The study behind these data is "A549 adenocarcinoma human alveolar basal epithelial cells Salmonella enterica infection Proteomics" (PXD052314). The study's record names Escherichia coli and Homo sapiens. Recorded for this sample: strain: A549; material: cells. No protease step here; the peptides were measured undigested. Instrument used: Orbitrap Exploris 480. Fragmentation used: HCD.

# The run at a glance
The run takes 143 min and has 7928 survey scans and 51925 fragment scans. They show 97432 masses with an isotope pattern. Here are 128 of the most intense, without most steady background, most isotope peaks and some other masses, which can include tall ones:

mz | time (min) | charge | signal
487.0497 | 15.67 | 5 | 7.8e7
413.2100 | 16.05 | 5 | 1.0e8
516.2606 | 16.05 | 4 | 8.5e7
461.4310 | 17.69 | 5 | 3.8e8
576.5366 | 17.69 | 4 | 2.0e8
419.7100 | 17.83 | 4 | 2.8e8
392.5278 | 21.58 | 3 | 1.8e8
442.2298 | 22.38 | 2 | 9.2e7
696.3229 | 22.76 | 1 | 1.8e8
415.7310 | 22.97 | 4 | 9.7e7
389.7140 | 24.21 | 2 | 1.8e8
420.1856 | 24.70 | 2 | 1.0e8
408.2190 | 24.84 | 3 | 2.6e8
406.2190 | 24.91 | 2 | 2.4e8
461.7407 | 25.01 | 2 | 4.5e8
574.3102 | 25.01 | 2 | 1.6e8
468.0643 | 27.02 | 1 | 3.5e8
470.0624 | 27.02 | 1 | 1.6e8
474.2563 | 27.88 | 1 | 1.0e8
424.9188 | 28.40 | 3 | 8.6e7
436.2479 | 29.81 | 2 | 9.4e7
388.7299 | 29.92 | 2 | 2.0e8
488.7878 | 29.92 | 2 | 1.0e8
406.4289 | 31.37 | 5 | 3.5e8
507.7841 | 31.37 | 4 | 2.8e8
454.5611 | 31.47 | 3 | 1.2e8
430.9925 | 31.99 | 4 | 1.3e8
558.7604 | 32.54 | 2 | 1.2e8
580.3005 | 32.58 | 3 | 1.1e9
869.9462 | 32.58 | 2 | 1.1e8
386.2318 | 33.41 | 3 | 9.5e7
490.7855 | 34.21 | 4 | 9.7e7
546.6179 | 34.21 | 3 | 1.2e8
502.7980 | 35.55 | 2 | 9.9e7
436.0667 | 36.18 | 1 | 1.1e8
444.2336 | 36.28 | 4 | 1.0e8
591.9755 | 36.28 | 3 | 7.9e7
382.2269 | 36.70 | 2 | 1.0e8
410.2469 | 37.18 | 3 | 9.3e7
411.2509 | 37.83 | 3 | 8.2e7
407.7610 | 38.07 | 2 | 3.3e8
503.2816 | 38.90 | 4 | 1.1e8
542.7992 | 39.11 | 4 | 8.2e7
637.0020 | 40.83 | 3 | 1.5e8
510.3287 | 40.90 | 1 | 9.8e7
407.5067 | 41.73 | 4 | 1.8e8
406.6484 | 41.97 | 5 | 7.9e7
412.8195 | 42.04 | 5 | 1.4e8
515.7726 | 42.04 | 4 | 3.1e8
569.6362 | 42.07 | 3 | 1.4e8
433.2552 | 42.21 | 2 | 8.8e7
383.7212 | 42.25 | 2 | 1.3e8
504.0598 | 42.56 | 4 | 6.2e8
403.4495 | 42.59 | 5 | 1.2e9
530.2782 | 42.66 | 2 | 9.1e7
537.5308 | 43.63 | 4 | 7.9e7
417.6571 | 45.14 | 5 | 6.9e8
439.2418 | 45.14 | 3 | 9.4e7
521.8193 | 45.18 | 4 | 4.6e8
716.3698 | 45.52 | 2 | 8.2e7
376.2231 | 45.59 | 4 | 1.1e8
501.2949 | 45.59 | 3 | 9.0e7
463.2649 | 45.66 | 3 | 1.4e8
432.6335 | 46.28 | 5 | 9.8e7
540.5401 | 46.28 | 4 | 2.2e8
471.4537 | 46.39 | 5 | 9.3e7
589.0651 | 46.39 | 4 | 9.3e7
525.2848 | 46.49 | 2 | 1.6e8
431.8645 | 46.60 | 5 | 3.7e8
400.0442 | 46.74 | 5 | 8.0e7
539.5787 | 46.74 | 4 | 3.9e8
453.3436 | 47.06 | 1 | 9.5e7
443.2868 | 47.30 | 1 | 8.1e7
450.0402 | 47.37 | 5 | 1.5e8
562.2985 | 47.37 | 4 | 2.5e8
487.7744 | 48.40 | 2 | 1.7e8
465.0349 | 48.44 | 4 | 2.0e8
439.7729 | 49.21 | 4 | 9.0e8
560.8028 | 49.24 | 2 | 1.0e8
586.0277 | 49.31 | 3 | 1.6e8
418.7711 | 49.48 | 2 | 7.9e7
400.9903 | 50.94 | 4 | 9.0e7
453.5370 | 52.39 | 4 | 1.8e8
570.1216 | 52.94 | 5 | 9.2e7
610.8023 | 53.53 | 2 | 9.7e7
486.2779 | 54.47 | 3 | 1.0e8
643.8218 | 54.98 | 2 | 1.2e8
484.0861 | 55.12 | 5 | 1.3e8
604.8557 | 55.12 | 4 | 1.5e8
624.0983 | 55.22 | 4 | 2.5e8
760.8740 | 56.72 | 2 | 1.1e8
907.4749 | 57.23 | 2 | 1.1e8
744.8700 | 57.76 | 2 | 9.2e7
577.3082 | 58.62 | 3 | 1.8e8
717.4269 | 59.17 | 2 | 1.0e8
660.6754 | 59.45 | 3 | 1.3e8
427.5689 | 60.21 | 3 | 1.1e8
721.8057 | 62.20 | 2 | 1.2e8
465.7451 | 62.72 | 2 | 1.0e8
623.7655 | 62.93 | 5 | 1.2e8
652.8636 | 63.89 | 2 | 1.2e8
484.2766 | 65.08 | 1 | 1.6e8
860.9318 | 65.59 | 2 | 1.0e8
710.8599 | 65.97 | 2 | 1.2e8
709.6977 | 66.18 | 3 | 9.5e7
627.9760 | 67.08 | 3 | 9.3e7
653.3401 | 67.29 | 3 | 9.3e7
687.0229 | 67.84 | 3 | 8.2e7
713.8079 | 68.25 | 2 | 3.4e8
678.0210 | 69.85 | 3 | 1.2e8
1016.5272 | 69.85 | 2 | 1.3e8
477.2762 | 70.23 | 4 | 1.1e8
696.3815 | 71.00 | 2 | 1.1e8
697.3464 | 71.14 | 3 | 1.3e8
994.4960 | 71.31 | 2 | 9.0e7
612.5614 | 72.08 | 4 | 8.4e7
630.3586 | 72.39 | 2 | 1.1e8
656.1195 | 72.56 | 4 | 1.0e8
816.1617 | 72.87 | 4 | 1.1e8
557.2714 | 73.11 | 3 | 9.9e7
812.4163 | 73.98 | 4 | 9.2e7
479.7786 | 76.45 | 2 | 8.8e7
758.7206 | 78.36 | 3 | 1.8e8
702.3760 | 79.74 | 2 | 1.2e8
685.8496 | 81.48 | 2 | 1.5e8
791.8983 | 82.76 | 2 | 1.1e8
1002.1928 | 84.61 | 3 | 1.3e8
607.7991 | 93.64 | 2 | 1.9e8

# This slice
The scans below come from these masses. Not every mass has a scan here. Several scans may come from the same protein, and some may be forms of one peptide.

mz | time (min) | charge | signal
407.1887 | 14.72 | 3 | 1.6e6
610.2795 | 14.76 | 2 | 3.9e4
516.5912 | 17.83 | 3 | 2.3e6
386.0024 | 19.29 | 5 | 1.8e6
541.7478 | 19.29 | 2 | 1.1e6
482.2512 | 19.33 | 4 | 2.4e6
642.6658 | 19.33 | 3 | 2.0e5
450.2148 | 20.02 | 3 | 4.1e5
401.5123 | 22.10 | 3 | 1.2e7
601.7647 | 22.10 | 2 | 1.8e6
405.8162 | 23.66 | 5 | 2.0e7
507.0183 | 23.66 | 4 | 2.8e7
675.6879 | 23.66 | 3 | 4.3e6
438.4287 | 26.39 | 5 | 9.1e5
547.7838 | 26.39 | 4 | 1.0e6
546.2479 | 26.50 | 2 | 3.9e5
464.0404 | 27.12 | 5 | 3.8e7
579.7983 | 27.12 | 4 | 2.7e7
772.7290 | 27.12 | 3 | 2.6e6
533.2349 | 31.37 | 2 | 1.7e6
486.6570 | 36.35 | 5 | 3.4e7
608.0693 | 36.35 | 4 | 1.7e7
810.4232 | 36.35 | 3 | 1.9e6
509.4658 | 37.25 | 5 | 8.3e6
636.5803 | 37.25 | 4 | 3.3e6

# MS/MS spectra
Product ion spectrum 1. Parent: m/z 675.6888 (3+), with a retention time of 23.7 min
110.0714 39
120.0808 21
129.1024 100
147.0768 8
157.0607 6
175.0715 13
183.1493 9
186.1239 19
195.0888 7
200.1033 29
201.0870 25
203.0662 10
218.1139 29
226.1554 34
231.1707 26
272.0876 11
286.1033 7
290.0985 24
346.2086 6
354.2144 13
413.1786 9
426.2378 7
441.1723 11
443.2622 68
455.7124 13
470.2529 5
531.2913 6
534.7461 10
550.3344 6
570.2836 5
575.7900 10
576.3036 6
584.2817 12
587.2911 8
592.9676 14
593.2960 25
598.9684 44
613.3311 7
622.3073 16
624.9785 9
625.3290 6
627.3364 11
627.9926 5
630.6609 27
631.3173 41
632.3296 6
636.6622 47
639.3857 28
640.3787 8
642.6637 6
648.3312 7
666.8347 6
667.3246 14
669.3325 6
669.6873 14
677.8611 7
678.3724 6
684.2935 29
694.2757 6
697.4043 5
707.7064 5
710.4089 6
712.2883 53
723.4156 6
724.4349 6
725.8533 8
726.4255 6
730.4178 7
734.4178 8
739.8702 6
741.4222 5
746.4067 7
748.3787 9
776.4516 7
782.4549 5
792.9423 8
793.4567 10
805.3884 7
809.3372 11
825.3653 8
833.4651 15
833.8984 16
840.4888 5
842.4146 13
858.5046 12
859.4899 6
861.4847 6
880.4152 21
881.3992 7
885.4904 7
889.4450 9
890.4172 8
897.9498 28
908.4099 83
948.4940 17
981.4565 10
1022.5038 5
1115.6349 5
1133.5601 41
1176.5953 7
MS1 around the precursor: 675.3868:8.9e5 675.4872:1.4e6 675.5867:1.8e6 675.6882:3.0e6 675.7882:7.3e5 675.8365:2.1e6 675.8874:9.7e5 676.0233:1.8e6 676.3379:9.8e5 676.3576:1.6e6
Sequence: DSTHGKFHGTVKAENGKLV (0.99)
Assignments: 231.1707: y2, 730.4178: y7, 858.5046: y8, 1115.6349: y11, 792.9423: y15++, 861.4847: y16++, 203.0662: b2, 441.1723: b4, 455.7124: b8++, 534.7461: b10++, 584.2817: b11++, 648.3312: b12++, 748.3787: b14++, 805.3884: b15++, 833.8984: b16++, 897.9498: b17++, 840.4888: y8-H2O, 286.1033: b3-H2O, 889.4450: b17-NH3++, 175.0715: a2, 413.1786: a4, 669.6873: parent-H2O+++, 110.0714: imm H, 120.0808: imm F
Likely co-fragmented peptide: SSDLDGHPVPKQA (2+, m/z 675.84): 218.1139: y2, 290.0985: b3, 346.2086: y3, 443.2622: y4, 639.3857: y6, 712.2883: b7, 809.3372: b8, 833.4651: y8, 908.4099: b9, 948.4940: y9, 1133.5601: b11, 1176.5953: y11

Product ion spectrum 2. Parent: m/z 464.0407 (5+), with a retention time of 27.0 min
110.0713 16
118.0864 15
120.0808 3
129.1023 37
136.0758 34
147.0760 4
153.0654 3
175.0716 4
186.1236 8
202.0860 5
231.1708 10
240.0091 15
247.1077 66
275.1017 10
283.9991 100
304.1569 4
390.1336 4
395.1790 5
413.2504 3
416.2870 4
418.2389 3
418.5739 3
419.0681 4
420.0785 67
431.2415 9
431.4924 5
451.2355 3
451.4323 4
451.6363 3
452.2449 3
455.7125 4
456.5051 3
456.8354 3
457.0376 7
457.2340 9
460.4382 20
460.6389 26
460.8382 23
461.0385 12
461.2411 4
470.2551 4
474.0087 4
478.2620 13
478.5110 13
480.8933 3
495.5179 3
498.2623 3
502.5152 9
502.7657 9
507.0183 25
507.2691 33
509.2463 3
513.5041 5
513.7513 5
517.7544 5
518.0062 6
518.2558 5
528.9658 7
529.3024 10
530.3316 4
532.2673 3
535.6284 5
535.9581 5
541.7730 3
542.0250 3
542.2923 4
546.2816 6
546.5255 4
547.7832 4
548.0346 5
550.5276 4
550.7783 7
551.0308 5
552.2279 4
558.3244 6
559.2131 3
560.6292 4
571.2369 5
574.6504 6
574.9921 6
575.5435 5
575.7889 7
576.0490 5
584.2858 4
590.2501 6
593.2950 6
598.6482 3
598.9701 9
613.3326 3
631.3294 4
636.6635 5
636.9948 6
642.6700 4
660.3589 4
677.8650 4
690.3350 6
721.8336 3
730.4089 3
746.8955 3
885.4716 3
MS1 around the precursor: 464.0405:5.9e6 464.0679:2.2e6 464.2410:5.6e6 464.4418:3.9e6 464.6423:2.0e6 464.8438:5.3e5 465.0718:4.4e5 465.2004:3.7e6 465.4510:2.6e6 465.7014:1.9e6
Sequence: QYDSTHGKFHGTVKAENGKLV (0.90)
Assignments: 118.0864: y1, 231.1708: y2, 416.2870: y4, 530.3316: y5, 730.4089: y7, 558.3244: y11++, 418.2389: y12+++, 528.9658: y15+++, 574.6504: y16+++, 275.1017: b2-NH3, 390.1336: b3-NH3, 460.4382: parent-H2O^5, 460.6389: parent-NH3^5, 110.0713: imm H, 120.0808: imm F, 136.0758: imm Y, 418.5739: y12+++ 13C, 460.8382: parent-NH3^5 13C, 461.0385: parent-NH3^5 13C2, 461.2411: parent-NH3^5 13C3, 529.3024: y15+++ 13C

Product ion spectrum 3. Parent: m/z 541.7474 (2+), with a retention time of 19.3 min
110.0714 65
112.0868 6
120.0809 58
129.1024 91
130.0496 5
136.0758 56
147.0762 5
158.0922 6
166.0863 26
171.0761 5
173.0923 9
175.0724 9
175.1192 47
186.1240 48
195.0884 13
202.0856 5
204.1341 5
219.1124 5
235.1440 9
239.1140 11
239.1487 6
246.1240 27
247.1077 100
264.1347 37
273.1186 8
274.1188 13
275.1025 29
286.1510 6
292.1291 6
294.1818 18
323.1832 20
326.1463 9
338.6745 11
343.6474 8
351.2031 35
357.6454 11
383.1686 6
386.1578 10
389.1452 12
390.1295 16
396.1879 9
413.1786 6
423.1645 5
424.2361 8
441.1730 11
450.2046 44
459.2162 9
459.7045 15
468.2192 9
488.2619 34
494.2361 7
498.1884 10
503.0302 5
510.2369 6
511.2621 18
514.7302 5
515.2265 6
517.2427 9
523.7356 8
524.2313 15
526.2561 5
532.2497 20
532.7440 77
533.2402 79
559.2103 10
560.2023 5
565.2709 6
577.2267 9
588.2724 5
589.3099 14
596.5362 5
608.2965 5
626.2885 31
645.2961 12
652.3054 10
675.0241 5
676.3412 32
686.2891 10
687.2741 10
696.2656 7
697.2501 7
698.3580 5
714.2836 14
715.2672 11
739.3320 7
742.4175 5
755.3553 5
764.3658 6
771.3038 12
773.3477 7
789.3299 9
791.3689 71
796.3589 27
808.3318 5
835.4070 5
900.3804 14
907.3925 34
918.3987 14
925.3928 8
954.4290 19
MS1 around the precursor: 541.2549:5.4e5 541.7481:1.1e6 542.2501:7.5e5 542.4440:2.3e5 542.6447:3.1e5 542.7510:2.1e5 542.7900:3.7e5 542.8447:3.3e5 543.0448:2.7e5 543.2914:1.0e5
Sequence: QYDSTHGKF (0.99)
Assignments: 166.0863: y1, 294.1818: y2, 351.2031: y3, 488.2619: y4, 589.3099: y5, 676.3412: y6, 338.6745: y6++, 791.3689: y7, 396.1879: y7++, 954.4290: y8, 292.1291: b2, 286.1510: y5-H2O++, 274.1188: b2-H2O, 275.1025: b2-NH3, 389.1452: b3-H2O, 390.1295: b3-NH3, 577.2267: b5-H2O, 714.2836: b6-H2O, 715.2672: b6-NH3, 357.6454: b6-H2O++, 771.3038: b7-H2O, 386.1578: b7-H2O++, 900.3804: b8-NH3, 450.2046: b8-H2O++, 264.1347: a2, 532.7440: parent-H2O++, 533.2402: parent-NH3++, 186.1240: int GK, 195.0884: int HG, 239.1140: int TH, 323.1832: int HGK, 326.1463: int STH, 383.1686: int STHG, 441.1730: int DSTH, 110.0714: imm H, 120.0809: imm F, 136.0758: imm Y

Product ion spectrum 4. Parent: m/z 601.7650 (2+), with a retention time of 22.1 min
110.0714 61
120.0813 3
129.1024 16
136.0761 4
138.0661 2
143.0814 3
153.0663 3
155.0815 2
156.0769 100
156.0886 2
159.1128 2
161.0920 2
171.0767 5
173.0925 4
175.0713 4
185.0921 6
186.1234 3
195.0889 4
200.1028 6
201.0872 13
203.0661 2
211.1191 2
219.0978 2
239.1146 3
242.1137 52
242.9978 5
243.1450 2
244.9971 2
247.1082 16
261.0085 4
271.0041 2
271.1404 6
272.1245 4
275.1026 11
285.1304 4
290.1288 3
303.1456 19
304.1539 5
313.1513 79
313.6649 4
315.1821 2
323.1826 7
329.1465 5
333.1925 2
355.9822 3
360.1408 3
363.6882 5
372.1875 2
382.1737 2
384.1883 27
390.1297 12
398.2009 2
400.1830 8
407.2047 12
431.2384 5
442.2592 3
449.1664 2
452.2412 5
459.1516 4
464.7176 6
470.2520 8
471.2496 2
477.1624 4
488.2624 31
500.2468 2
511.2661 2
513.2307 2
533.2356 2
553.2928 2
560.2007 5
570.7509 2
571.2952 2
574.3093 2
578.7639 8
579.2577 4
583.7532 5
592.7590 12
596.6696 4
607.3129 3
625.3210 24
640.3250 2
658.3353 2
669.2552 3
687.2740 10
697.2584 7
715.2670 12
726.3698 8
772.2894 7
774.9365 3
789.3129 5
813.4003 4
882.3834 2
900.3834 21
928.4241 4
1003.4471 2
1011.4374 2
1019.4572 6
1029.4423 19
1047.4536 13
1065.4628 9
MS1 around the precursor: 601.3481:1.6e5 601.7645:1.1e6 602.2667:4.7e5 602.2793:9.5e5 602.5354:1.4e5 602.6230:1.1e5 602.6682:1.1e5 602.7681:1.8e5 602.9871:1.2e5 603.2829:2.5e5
Sequence: (-17.03)-QYDSTHGKFH (0.99)
Assignments: 156.0769: y1, 303.1456: y2, 431.2384: y3, 488.2624: y4, 625.3210: y5, 726.3698: y6, 363.6882: y6++, 813.4003: y7, 407.2047: y7++, 928.4241: y8, 464.7176: y8++, 275.1026: b2, 390.1297: b3, 477.1624: b4, 715.2670: b6, 772.2894: b7, 900.3834: b8, 1047.4536: b9, 138.0661: y1-H2O, 470.2520: y4-H2O, 398.2009: y7-H2O++, 459.1516: b4-H2O, 560.2007: b5-H2O, 697.2584: b6-H2O, 1029.4423: b9-H2O, 247.1082: a2, 449.1664: a4, 687.2740: a6, 1019.4572: a9, 592.7590: parent-H2O++, 175.0713: int DS-CO, 186.1234: int GK, 195.0889: int HG, 203.0661: int DS, 211.1191: int TH-CO, 239.1146: int TH, 323.1826: int HGK, 333.1925: int GKF, 110.0714: imm H, 120.0813: imm F, 136.0761: imm Y

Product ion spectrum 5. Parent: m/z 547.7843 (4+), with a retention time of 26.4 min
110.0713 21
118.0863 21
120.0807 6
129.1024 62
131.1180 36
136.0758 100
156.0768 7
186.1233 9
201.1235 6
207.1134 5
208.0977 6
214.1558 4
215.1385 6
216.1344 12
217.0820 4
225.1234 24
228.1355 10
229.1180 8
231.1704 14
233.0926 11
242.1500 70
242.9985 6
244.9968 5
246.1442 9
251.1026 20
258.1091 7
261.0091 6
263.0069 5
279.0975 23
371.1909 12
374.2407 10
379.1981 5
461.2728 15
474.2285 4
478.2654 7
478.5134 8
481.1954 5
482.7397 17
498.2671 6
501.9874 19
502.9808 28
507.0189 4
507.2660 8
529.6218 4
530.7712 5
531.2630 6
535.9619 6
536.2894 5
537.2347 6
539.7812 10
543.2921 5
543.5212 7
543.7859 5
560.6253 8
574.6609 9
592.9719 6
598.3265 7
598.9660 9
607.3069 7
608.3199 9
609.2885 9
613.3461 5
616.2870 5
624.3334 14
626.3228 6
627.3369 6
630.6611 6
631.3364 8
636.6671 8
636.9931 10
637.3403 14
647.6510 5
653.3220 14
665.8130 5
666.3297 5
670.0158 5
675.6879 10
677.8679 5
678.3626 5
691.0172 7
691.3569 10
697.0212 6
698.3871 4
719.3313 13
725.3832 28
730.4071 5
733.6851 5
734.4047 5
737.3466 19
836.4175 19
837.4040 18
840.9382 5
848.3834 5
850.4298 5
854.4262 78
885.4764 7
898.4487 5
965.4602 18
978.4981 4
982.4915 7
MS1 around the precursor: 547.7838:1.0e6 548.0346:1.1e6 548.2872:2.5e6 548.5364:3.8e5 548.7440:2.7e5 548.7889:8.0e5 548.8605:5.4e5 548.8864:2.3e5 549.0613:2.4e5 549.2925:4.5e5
Against scan 2, this peptide measures about 128.06 Da lighter. Shared peaks include scan 2's y1, y2 and y7.
Sequence: YDSTHGKFHGTVKAENGKLV (0.90)
Assignments: 118.0863: y1, 231.1704: y2, 730.4071: y7, 637.3403: y18+++, 478.2654: y18++++, 675.6879: y19+++, 507.0189: y19++++, 279.0975: b2, 665.8130: b12++, 653.3220: b18+++, 691.0172: b19+++, 251.1026: a2, 110.0713: imm H, 120.0807: imm F, 136.0758: imm Y, 478.5134: y18++++ 13C, 507.2660: y19++++ 13C, 691.3569: b19+++ 13C
Likely co-fragmented peptide: LQETYSKQV (2+, m/z 548.29): 242.1500: b2, 246.1442: y2, 371.1909: b3, 374.2407: y3, 461.2728: y4, 624.3334: y5, 725.3832: y6, 850.4298: b7, 854.4262: y7

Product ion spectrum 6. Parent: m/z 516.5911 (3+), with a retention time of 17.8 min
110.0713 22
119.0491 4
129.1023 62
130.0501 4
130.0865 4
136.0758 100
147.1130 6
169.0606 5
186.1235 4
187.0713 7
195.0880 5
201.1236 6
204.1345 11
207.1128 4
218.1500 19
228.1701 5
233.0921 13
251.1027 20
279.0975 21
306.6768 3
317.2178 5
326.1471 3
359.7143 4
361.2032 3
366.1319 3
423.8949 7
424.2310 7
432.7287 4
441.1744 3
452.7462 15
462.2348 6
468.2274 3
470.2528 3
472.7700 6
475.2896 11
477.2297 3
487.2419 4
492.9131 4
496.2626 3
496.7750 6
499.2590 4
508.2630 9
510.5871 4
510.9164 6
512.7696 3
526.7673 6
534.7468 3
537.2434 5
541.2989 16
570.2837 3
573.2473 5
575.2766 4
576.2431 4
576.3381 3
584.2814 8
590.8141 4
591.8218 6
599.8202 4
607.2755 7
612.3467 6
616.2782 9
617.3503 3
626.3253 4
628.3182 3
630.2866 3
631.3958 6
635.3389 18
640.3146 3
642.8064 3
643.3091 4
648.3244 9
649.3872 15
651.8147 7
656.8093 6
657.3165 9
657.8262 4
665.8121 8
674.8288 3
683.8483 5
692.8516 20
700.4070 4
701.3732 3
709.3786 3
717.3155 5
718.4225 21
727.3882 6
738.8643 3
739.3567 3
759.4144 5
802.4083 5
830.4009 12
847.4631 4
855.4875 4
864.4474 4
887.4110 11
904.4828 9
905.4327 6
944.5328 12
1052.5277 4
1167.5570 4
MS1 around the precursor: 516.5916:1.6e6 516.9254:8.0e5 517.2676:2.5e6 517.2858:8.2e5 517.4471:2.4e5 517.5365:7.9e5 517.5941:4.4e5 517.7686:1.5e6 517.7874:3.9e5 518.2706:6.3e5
Relative to scan 5, the neutral mass is about 640.36 Da lighter. The peaks in common include that scan's b2 and b12++. Shifted by that mass, divided by the ion's charge: that scan's y18+++ to 423.8949 (y12+++ here), y19+++ to 462.2348 (y13+++ here).
Sequence: YDSTHGKFHGTVKA (0.99)
Assignments: 218.1500: y2, 317.2178: y3, 475.2896: y5, 612.3467: y6, 306.6768: y6++, 759.4144: y7, 944.5328: y9, 472.7700: y9++, 541.2989: y10++, 591.8218: y11++, 635.3389: y12++, 423.8949: y12+++, 692.8516: y13++, 462.2348: y13+++, 279.0975: b2, 366.1319: b3, 537.2434: b9++, 616.2782: b11++, 665.8121: b12++, 201.1236: y2-NH3, 683.8483: y13-H2O++, 607.2755: b11-H2O++, 656.8093: b12-H2O++, 251.1027: a2, 510.5871: parent-H2O+++, 510.9164: parent-NH3+++, 186.1235: int GK, 195.0880: int HG, 228.1701: int VK, 326.1471: int STH, 424.2310: int THGK, 441.1744: int DSTH, 470.2528: int HGKF, 110.0713: imm H, 136.0758: imm Y, 657.3165: b12-H2O++ 13C

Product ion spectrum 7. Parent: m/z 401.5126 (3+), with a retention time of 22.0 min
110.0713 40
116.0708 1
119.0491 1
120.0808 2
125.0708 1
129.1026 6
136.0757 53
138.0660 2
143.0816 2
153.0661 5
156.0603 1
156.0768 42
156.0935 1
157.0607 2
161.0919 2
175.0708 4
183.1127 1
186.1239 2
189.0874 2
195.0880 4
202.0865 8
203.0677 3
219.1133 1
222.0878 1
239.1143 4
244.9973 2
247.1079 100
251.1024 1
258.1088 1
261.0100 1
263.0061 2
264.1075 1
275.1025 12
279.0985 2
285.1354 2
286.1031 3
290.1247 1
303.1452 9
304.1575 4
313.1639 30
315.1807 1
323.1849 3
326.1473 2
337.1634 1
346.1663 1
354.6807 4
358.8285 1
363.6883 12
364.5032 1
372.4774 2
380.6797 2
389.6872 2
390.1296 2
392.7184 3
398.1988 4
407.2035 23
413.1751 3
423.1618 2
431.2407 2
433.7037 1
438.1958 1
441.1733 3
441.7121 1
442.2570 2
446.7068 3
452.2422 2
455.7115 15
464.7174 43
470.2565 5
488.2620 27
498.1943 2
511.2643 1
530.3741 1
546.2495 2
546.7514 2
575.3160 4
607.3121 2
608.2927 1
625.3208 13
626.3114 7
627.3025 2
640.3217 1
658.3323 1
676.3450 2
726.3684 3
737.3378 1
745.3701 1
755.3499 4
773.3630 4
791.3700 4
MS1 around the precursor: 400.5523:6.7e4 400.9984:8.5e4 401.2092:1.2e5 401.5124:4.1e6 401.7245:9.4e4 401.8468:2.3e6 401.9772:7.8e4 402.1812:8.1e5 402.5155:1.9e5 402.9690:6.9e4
The same neutral mass as scan 4, at another charge and at about the same time. Shared peaks include that scan's y2, y3, y4, y5, y6, y6++, y7++ and y8++.
Sequence: (-17.03)-QYDSTHGKFH (0.99)
Assignments: 156.0768: y1, 303.1452: y2, 431.2407: y3, 488.2620: y4, 625.3208: y5, 313.1639: y5++, 726.3684: y6, 363.6883: y6++, 407.2035: y7++, 464.7174: y8++, 546.2495: y9++, 364.5032: y9+++, 275.1025: b2, 390.1296: b3, 138.0660: y1-H2O, 285.1354: y2-H2O, 608.2927: y5-NH3, 354.6807: y6-H2O++, 398.1988: y7-H2O++, 455.7115: y8-H2O++, 247.1079: a2, 161.0919: int ST-CO, 175.0708: int DS-CO, 186.1239: int GK, 189.0874: int ST, 195.0880: int HG, 203.0677: int DS, 239.1143: int TH, 251.1024: int YD-CO, 279.0985: int YD, 323.1849: int HGK, 326.1473: int STH, 441.1733: int DSTH, 110.0713: imm H, 120.0808: imm F, 136.0757: imm Y, 546.7514: y9++ 13C

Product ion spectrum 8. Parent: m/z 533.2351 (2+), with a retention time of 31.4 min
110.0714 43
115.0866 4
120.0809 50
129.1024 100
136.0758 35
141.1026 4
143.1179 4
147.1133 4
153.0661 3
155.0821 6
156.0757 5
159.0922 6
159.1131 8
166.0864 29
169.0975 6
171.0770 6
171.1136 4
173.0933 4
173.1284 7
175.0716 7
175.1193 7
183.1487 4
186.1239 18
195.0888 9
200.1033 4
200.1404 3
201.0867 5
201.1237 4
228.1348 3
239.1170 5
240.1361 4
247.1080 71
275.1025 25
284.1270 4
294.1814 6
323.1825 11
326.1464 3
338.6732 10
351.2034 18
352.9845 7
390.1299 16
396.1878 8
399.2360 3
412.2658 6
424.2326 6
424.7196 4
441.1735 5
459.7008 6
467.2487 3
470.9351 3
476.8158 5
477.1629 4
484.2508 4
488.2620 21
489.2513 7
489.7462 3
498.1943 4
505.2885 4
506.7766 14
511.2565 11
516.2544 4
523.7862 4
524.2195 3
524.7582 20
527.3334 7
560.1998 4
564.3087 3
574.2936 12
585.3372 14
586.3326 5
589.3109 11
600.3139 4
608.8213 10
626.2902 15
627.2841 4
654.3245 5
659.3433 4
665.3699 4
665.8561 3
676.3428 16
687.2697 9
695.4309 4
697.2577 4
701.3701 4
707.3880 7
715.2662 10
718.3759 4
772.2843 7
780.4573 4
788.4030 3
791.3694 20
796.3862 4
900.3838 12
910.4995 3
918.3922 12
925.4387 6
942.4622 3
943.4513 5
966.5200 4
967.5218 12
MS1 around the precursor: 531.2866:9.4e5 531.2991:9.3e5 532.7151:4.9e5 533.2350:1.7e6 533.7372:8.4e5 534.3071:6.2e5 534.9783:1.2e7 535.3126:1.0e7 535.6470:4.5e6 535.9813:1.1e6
Against scan 3, this peptide measures about 17.02 Da lighter. The peaks in common include scan 3's y2, y3, y4, y5, y6, y6++, y7 and y7++. Shifted by that mass: scan 3's b2 to 275.1025.
Sequence: (-17.03)-QYDSTHGKF (0.99)
Assignments: 166.0864: y1, 294.1814: y2, 351.2034: y3, 488.2620: y4, 589.3109: y5, 676.3428: y6, 338.6732: y6++, 791.3694: y7, 396.1878: y7++, 275.1025: b2, 390.1299: b3, 477.1629: b4, 715.2662: b6, 772.2843: b7, 900.3838: b8, 560.1998: b5-H2O, 697.2577: b6-H2O, 247.1080: a2, 687.2697: a6, 186.1239: int GK, 195.0888: int HG, 323.1825: int HGK, 326.1464: int STH, 424.2326: int THGK, 441.1735: int DSTH, 110.0714: imm H, 120.0809: imm F, 136.0758: imm Y

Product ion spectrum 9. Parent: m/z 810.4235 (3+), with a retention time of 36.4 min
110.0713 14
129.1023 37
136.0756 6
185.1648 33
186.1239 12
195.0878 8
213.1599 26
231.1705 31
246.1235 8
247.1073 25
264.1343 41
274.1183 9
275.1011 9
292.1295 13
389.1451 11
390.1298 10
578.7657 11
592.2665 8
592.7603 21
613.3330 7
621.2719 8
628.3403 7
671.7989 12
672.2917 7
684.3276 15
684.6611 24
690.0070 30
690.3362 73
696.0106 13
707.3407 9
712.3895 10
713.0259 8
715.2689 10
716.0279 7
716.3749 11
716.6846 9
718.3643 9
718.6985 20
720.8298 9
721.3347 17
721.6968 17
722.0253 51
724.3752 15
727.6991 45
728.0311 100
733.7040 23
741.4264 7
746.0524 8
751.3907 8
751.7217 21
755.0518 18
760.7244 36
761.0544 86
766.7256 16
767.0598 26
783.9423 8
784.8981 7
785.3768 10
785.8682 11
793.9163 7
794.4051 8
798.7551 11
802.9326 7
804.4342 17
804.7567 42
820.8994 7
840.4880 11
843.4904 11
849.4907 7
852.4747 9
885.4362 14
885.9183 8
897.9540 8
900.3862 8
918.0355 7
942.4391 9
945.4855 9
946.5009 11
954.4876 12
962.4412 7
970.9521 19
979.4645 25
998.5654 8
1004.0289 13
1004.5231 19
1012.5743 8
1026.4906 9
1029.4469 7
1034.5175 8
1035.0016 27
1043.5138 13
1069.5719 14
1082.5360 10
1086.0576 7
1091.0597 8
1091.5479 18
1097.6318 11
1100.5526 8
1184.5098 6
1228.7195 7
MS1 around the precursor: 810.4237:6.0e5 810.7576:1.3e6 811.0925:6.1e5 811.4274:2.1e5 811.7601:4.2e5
Sequence: QYDSTHGKFHGTVKAENGKLVI (0.90)
Assignments: 231.1705: y2, 843.4904: y8, 1228.7195: y12, 849.4907: y16++, 1069.5719: y20++, 292.1295: b2, 979.4645: b18++, 1043.5138: b19++, 213.1599: y2-H2O, 840.4880: y16-H2O++, 274.1183: b2-H2O, 275.1011: b2-NH3, 389.1451: b3-H2O, 390.1298: b3-NH3, 715.2689: b6-NH3, 900.3862: b8-NH3, 1184.5098: b10-NH3, 592.2665: b10-H2O++, 592.7603: b10-NH3++, 621.2719: b11-NH3++, 671.7989: b12-NH3++, 720.8298: b13-H2O++, 721.3347: b13-NH3++, 785.3768: b14-NH3++, 820.8994: b15-NH3++, 942.4391: b17-NH3++, 970.9521: b18-NH3++, 1034.5175: b19-H2O++, 1035.0016: b19-NH3++, 1091.0597: b20-H2O++, 1091.5479: b20-NH3++, 264.1343: a2, 804.7567: parent-NH3+++, 110.0713: imm H, 136.0756: imm Y

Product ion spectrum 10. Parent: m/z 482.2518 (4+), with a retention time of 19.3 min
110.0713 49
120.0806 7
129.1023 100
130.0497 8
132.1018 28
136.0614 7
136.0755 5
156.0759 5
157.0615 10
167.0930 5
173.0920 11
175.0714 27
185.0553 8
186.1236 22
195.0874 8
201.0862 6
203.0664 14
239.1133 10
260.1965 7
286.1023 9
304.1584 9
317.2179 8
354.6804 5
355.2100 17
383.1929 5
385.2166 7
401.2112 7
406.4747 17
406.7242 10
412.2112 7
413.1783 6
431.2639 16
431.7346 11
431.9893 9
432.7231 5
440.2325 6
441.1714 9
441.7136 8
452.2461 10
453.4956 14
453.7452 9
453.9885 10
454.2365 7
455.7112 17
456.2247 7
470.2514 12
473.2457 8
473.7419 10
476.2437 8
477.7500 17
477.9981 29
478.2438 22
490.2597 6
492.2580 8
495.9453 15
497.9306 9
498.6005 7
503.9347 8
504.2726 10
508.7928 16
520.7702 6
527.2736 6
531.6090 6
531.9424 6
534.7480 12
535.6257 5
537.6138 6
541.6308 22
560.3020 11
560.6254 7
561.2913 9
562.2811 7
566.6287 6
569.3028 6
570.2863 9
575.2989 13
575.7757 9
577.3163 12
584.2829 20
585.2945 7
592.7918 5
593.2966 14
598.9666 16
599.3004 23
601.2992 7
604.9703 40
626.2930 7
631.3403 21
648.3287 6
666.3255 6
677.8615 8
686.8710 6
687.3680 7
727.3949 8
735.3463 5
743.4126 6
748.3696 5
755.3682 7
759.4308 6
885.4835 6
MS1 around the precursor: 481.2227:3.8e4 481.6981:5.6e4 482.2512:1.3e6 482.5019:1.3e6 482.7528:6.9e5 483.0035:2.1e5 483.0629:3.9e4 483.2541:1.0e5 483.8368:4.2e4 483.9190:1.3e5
Relative to scan 1, the neutral mass is about 99.07 Da lighter. The peaks in common include scan 1's b2, b4, b8++, b10++, b11++, b12++ and b14++. Moved by the same mass, divided by the ion's charge: that scan's y2 to 132.1018 (y1 here), y7 to 631.3403 (y6 here), y8 to 759.4308 (y7 here), y15++ to 743.4126 (y14++ here).
Sequence: DSTHGKFHGTVKAENGKL (0.99)
Assignments: 132.1018: y1, 260.1965: y2, 317.2179: y3, 431.2639: y4, 560.3020: y5, 631.3403: y6, 759.4308: y7, 508.7928: y10++, 577.3163: y11++, 385.2166: y11+++, 743.4126: y14++, 495.9453: y14+++, 541.6308: y15+++, 406.4747: y15++++, 431.7346: y16++++, 453.4956: y17++++, 203.0664: b2, 441.1714: b4, 626.2930: b6, 455.7112: b8++, 534.7480: b10++, 584.2829: b11++, 648.3287: b12++, 748.3696: b14++, 598.9666: b17+++, 185.0553: b2-H2O, 286.1023: b3-H2O, 575.7757: b11-NH3++, 175.0714: a2, 413.1783: a4, 477.7500: parent-H2O++++, 477.9981: parent-NH3++++, 470.2514: int HGKF, 110.0713: imm H, 120.0806: imm F, 406.7242: y15++++ 13C, 431.9893: y16++++ 13C, 453.7452: y17++++ 13C, 599.3004: b17+++ 13C

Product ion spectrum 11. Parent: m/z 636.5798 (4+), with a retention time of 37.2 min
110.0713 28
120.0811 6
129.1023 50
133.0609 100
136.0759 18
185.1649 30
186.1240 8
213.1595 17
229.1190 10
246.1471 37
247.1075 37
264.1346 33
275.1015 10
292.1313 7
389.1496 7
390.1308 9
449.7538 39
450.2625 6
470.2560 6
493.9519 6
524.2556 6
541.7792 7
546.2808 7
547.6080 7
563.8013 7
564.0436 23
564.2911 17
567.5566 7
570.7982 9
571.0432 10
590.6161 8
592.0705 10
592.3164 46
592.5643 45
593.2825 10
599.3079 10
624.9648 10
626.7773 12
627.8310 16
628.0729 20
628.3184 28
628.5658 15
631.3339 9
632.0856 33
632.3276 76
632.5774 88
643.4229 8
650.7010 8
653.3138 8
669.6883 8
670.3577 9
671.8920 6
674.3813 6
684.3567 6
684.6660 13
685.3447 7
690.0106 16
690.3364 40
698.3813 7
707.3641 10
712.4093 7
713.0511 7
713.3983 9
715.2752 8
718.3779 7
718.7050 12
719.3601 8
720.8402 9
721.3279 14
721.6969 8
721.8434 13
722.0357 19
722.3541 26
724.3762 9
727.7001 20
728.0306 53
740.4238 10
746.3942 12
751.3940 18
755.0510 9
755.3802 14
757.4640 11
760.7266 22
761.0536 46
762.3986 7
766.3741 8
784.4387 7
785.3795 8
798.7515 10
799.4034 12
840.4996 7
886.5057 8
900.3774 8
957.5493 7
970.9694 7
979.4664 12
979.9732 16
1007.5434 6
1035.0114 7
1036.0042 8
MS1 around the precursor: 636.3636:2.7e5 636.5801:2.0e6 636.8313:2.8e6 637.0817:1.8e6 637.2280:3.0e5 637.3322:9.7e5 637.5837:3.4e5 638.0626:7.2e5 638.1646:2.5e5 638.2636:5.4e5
Relative to scan 9, the neutral mass is about 114.04 Da heavier. Recurring here: that scan's b2 and b18++. Shifted by that mass: that scan's y8 to 957.5493 (y9 here).
Sequence: QYDSTHGKFHGTVKAENGKLVIN (0.99)
Assignments: 133.0609: y1, 246.1471: y2, 643.4229: y6, 757.4640: y7, 886.5057: y8, 957.5493: y9, 671.8920: y13++, 740.4238: y14++, 493.9519: y14+++, 713.0511: y20+++, 751.3940: y21+++, 563.8013: y21++++, 292.1313: b2, 979.4664: b18++, 653.3138: b18+++, 229.1190: y2-NH3, 275.1015: b2-NH3, 389.1496: b3-H2O, 390.1308: b3-NH3, 715.2752: b6-NH3, 720.8402: b13-H2O++, 721.3279: b13-NH3++, 785.3795: b14-NH3++, 1035.0114: b19-NH3++, 264.1346: a2, 632.0856: parent-H2O++++, 632.3276: parent-NH3++++, 470.2560: int HGKF, 110.0713: imm H, 120.0811: imm F, 136.0759: imm Y, 632.5774: parent-NH3++++ 13C, 979.9732: b18++ 13C

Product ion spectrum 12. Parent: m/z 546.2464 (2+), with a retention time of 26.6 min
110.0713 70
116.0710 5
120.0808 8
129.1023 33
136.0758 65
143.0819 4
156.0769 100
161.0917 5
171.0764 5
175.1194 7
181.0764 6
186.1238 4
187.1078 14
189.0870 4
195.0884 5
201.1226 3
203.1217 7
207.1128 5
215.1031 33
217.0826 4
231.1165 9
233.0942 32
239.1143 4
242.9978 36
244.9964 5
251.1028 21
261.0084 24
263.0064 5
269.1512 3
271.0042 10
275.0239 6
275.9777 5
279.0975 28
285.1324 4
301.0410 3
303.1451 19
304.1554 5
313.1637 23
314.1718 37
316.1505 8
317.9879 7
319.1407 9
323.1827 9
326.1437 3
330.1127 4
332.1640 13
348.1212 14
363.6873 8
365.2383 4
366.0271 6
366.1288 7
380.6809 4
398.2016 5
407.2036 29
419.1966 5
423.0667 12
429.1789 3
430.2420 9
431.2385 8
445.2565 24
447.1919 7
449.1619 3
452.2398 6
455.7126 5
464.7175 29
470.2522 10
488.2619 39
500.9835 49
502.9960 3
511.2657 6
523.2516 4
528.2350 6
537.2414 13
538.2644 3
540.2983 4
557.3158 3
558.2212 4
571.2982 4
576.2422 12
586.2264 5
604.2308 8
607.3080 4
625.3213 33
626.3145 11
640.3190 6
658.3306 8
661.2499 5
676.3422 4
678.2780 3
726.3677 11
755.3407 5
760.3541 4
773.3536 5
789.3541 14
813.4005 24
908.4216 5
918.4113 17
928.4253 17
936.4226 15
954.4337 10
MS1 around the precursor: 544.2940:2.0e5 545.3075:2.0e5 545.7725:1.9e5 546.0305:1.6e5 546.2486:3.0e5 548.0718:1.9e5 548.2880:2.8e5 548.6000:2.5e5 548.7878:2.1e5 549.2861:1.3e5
Relative to scan 6, this peptide measures about 456.27 Da lighter. The peaks in common include that scan's b2 and b3. Shifted by that mass, divided by the ion's charge: that scan's y6 to 156.0769 (y1 here), y7 to 303.1451 (y2 here), y9 to 488.2619 (y4 here), y10++ to 313.1637 (y5++ here), y11++ to 363.6873 (y6++ here).
Sequence: YDSTHGKFH (0.99)
Assignments: 156.0769: y1, 303.1451: y2, 431.2385: y3, 488.2619: y4, 625.3213: y5, 313.1637: y5++, 726.3677: y6, 363.6873: y6++, 813.4005: y7, 407.2036: y7++, 928.4253: y8, 464.7175: y8++, 279.0975: b2, 366.1288: b3, 604.2308: b5, 789.3541: b7, 936.4226: b8, 285.1324: y2-H2O, 470.2522: y4-H2O, 398.2016: y7-H2O++, 455.7126: y8-H2O++, 348.1212: b3-H2O, 449.1619: b4-H2O, 586.2264: b5-H2O, 918.4113: b8-H2O, 251.1028: a2, 576.2422: a5, 908.4216: a8, 537.2414: parent-H2O++, 161.0917: int ST-CO, 171.0764: int ST-H2O, 186.1238: int GK, 189.0870: int ST, 195.0884: int HG, 239.1143: int TH, 323.1827: int HGK, 326.1437: int STH, 110.0713: imm H, 120.0808: imm F, 136.0758: imm Y

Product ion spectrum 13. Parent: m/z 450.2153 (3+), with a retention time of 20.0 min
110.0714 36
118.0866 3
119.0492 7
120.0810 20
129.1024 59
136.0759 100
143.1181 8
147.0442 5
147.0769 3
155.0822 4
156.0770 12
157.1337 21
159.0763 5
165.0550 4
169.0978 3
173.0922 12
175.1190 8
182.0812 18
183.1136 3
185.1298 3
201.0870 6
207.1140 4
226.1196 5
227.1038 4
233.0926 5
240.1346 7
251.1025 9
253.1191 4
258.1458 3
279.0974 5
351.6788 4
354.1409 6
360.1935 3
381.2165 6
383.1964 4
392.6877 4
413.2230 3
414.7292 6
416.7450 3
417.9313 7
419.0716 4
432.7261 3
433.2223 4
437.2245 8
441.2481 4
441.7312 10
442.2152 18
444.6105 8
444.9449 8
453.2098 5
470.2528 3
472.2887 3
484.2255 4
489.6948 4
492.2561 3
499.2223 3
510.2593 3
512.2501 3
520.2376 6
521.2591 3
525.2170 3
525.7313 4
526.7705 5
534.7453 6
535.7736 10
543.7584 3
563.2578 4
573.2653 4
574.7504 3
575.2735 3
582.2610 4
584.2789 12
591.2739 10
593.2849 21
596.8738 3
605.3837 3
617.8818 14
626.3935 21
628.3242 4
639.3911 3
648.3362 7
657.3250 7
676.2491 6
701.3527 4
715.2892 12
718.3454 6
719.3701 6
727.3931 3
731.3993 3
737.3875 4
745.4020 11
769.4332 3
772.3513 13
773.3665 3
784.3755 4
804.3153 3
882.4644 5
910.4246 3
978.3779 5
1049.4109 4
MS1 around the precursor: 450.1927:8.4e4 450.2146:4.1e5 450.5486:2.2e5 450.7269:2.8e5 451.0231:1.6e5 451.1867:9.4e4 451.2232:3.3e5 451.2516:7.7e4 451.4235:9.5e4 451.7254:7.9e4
Against scan 6, the neutral mass is about 199.13 Da lighter. The peaks in common include scan 6's b2. Shifted by that mass, divided by the ion's charge: scan 6's y3 to 118.0866 (y1 here), y6++ to 207.1140 (y4++ here), y9 to 745.4020 (y7 here), y10++ to 441.7312 (y8++ here), y11++ to 492.2561 (y9++ here).
Sequence: YDSTHGKFHGTV (0.99)
Assignments: 118.0866: y1, 207.1140: y4++, 745.4020: y7, 882.4644: y8, 441.7312: y8++, 492.2561: y9++, 535.7736: y10++, 593.2849: y11++, 279.0974: b2, 258.1458: y3-H2O, 727.3931: y7-H2O, 432.7261: y8-H2O++, 433.2223: y8-NH3++, 526.7705: y10-H2O++, 584.2789: y11-H2O++, 251.1025: a2, 470.2528: int HGKF, 110.0714: imm H, 120.0810: imm F, 136.0759: imm Y

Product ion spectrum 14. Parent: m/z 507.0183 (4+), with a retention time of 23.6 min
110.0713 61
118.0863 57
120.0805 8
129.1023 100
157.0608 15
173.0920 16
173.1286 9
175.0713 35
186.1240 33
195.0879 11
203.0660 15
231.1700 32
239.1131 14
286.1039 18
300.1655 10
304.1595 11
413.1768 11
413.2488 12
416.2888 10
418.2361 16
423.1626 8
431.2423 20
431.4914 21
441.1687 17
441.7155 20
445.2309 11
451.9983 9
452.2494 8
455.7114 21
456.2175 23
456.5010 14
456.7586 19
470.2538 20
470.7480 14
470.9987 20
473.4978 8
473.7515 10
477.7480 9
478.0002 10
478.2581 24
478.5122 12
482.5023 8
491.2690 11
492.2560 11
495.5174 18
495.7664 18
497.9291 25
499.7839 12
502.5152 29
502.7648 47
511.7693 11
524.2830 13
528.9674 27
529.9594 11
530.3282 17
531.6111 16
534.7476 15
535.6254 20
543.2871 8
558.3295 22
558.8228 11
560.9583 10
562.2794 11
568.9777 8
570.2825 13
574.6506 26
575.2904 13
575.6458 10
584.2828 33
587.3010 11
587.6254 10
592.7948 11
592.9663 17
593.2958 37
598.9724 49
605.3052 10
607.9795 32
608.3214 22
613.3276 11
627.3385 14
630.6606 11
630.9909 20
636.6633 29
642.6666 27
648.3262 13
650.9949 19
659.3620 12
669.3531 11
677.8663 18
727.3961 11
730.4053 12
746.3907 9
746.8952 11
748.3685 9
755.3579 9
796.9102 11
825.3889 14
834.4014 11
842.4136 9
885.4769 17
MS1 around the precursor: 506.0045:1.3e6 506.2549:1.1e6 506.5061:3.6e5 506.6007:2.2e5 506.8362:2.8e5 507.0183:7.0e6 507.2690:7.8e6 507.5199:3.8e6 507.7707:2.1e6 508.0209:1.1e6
Same neutral mass as scan 1, in a different charge state and at about the same time. Shared peaks include scan 1's b4, b8++, b10++, b11++, b12++, b14++, y2 and y7.
Sequence: DSTHGKFHGTVKAENGKLV (0.99)
Assignments: 118.0863: y1, 231.1700: y2, 416.2888: y4, 530.3282: y5, 659.3620: y6, 730.4053: y7, 558.3295: y11++, 418.2361: y12+++, 528.9674: y15+++, 574.6506: y16+++, 431.2423: y16++++, 456.5010: y17++++, 478.2581: y18++++, 203.0660: b2, 441.1687: b4, 455.7114: b8++, 534.7476: b10++, 584.2828: b11++, 648.3262: b12++, 748.3685: b14++, 598.9724: b17+++, 636.6633: b18+++, 286.1039: b3-H2O, 423.1626: b4-H2O, 755.3579: b7-H2O, 825.3889: b16-NH3++, 175.0713: a2, 413.1768: a4, 502.5152: parent-H2O++++, 502.7648: parent-NH3++++, 300.1655: int NGK, 413.2488: int NGKL, 470.2538: int HGKF, 110.0713: imm H, 120.0805: imm F, 431.4914: y16++++ 13C, 456.2175: b8++ 13C, 478.5122: y18++++ 13C

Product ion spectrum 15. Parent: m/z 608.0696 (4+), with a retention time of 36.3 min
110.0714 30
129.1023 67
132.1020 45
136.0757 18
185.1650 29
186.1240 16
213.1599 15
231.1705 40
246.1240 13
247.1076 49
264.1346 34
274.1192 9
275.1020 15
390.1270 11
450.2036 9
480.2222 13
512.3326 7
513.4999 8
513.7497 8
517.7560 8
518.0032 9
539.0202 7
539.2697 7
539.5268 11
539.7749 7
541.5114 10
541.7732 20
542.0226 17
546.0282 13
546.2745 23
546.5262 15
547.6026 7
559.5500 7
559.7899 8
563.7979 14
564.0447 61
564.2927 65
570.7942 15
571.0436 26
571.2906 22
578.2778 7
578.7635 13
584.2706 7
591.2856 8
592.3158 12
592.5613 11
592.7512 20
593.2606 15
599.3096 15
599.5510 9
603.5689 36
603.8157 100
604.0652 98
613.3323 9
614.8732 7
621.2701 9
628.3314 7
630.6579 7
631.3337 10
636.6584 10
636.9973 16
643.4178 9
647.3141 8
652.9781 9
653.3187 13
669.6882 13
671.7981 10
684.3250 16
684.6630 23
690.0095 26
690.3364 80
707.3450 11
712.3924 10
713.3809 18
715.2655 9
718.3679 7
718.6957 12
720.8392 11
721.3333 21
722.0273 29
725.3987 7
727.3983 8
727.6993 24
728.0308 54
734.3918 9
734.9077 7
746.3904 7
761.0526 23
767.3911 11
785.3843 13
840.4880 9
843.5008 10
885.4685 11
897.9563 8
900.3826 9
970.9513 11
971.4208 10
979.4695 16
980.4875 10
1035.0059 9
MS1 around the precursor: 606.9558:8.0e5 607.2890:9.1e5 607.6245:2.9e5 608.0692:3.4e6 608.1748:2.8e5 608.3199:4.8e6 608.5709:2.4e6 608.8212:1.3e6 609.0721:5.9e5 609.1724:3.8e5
Same neutral mass as scan 9, at another charge and at about the same time. Recurring here: that scan's b18++, y2 and y8.
Sequence: QYDSTHGKFHGTVKAENGKLVI (0.90)
Assignments: 132.1020: y1, 231.1705: y2, 643.4178: y6, 843.5008: y8, 614.8732: y12++, 713.3809: y20+++, 979.4695: b18++, 653.3187: b18+++, 213.1599: y2-H2O, 840.4880: y16-H2O++, 274.1192: b2-H2O, 275.1020: b2-NH3, 390.1270: b3-NH3, 715.2655: b6-NH3, 900.3826: b8-NH3, 450.2036: b8-H2O++, 592.7512: b10-NH3++, 621.2701: b11-NH3++, 671.7981: b12-NH3++, 720.8392: b13-H2O++, 721.3333: b13-NH3++, 785.3843: b14-NH3++, 970.9513: b18-NH3++, 1035.0059: b19-NH3++, 264.1346: a2, 603.5689: parent-H2O++++, 603.8157: parent-NH3++++, 110.0714: imm H, 136.0757: imm Y, 604.0652: parent-NH3++++ 13C

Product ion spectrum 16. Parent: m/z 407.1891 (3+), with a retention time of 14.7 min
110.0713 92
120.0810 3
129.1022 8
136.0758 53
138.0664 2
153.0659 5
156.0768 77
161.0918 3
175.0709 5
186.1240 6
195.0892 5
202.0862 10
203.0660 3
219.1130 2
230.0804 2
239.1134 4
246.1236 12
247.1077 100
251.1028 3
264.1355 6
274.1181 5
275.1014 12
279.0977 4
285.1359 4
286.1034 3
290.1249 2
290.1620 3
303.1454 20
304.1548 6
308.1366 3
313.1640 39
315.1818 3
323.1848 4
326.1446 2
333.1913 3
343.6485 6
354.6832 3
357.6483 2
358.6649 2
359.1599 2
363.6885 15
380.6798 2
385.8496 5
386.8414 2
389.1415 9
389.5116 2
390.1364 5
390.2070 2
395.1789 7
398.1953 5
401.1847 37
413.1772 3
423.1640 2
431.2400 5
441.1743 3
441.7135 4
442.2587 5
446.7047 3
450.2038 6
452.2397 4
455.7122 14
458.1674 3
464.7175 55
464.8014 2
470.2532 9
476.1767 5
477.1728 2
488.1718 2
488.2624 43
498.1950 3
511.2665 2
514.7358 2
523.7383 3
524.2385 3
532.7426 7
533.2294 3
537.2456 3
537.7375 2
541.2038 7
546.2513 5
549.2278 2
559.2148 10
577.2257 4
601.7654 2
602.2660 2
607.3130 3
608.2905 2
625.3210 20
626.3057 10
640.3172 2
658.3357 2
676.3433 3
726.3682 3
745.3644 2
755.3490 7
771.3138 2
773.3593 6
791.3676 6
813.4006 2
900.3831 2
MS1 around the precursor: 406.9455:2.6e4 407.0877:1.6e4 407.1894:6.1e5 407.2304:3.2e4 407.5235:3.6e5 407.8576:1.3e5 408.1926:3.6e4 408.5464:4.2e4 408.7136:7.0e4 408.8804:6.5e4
Compared with scan 7, the neutral mass is about 17.03 Da heavier. Recurring here: that scan's y3, y4, y5, y5++, y6, y6++, y8++ and y9++.
Sequence: QYDSTHGKFH (0.99)
Assignments: 156.0768: y1, 303.1454: y2, 431.2400: y3, 488.2624: y4, 625.3210: y5, 313.1640: y5++, 726.3682: y6, 363.6885: y6++, 813.4006: y7, 464.7175: y8++, 546.2513: y9++, 532.7426: b9++, 138.0664: y1-H2O, 285.1359: y2-H2O, 470.2532: y4-H2O, 608.2905: y5-NH3, 354.6832: y6-H2O++, 398.1953: y7-H2O++, 455.7122: y8-H2O++, 537.2456: y9-H2O++, 537.7375: y9-NH3++, 274.1181: b2-H2O, 275.1014: b2-NH3, 389.1415: b3-H2O, 476.1767: b4-H2O, 577.2257: b5-H2O, 357.6483: b6-H2O++, 900.3831: b8-NH3, 450.2038: b8-H2O++, 523.7383: b9-H2O++, 264.1355: a2, 401.1847: parent-H2O+++, 175.0709: int DS-CO, 186.1240: int GK, 195.0892: int HG, 203.0660: int DS, 239.1134: int TH, 251.1028: int YD-CO, 279.0977: int YD, 308.1366: int STH-H2O, 323.1848: int HGK, 326.1446: int STH, 333.1913: int GKF, 441.1743: int DSTH, 110.0713: imm H, 120.0810: imm F, 136.0758: imm Y, 524.2385: b9-H2O++ 13C

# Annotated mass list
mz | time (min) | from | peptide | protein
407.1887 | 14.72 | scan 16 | QYDSTHGKFH | GAPDH
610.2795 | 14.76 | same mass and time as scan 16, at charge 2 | QYDSTHGKFH | GAPDH
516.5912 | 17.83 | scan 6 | YDSTHGKFHGTVKA | GAPDH
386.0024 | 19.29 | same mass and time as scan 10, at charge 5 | DSTHGKFHGTVKAENGKL | GAPDH
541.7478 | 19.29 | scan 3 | QYDSTHGKF | GAPDH
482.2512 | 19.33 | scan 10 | DSTHGKFHGTVKAENGKL | GAPDH
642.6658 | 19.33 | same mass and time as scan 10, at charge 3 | DSTHGKFHGTVKAENGKL | GAPDH
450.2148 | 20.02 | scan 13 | YDSTHGKFHGTV | GAPDH
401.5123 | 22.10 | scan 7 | (-17.03)-QYDSTHGKFH | GAPDH
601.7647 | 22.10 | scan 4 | (-17.03)-QYDSTHGKFH | GAPDH
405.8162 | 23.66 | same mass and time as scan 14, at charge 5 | DSTHGKFHGTVKAENGKLV | GAPDH
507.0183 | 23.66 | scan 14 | DSTHGKFHGTVKAENGKLV | GAPDH
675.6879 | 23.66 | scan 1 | DSTHGKFHGTVKAENGKLV | GAPDH
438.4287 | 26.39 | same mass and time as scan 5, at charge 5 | YDSTHGKFHGTVKAENGKLV | GAPDH
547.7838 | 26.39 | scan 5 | YDSTHGKFHGTVKAENGKLV | GAPDH
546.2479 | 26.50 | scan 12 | YDSTHGKFH | GAPDH
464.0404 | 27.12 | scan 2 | QYDSTHGKFHGTVKAENGKLV | GAPDH
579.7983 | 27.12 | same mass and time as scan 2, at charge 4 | QYDSTHGKFHGTVKAENGKLV | GAPDH
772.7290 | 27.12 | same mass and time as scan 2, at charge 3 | QYDSTHGKFHGTVKAENGKLV | GAPDH
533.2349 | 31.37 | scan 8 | (-17.03)-QYDSTHGKF | GAPDH
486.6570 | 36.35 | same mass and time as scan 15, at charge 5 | QYDSTHGKFHGTVKAENGKLVI | GAPDH
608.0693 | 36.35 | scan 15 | QYDSTHGKFHGTVKAENGKLVI | GAPDH
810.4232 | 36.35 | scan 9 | QYDSTHGKFHGTVKAENGKLVI | GAPDH
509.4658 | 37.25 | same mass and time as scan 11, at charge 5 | QYDSTHGKFHGTVKAENGKLVIN | GAPDH
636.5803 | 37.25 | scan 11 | QYDSTHGKFHGTVKAENGKLVIN | GAPDH

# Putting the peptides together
- Scans 1, 2, 3, 4, 5, 6, 7, 8, 9, 10, 11, 12, 13, 14, 15 and 16: 11 peptides of Glyceraldehyde-3-phosphate dehydrogenase (GAPDH, P04406). These scans cover residues 48-70 of its 335 residues.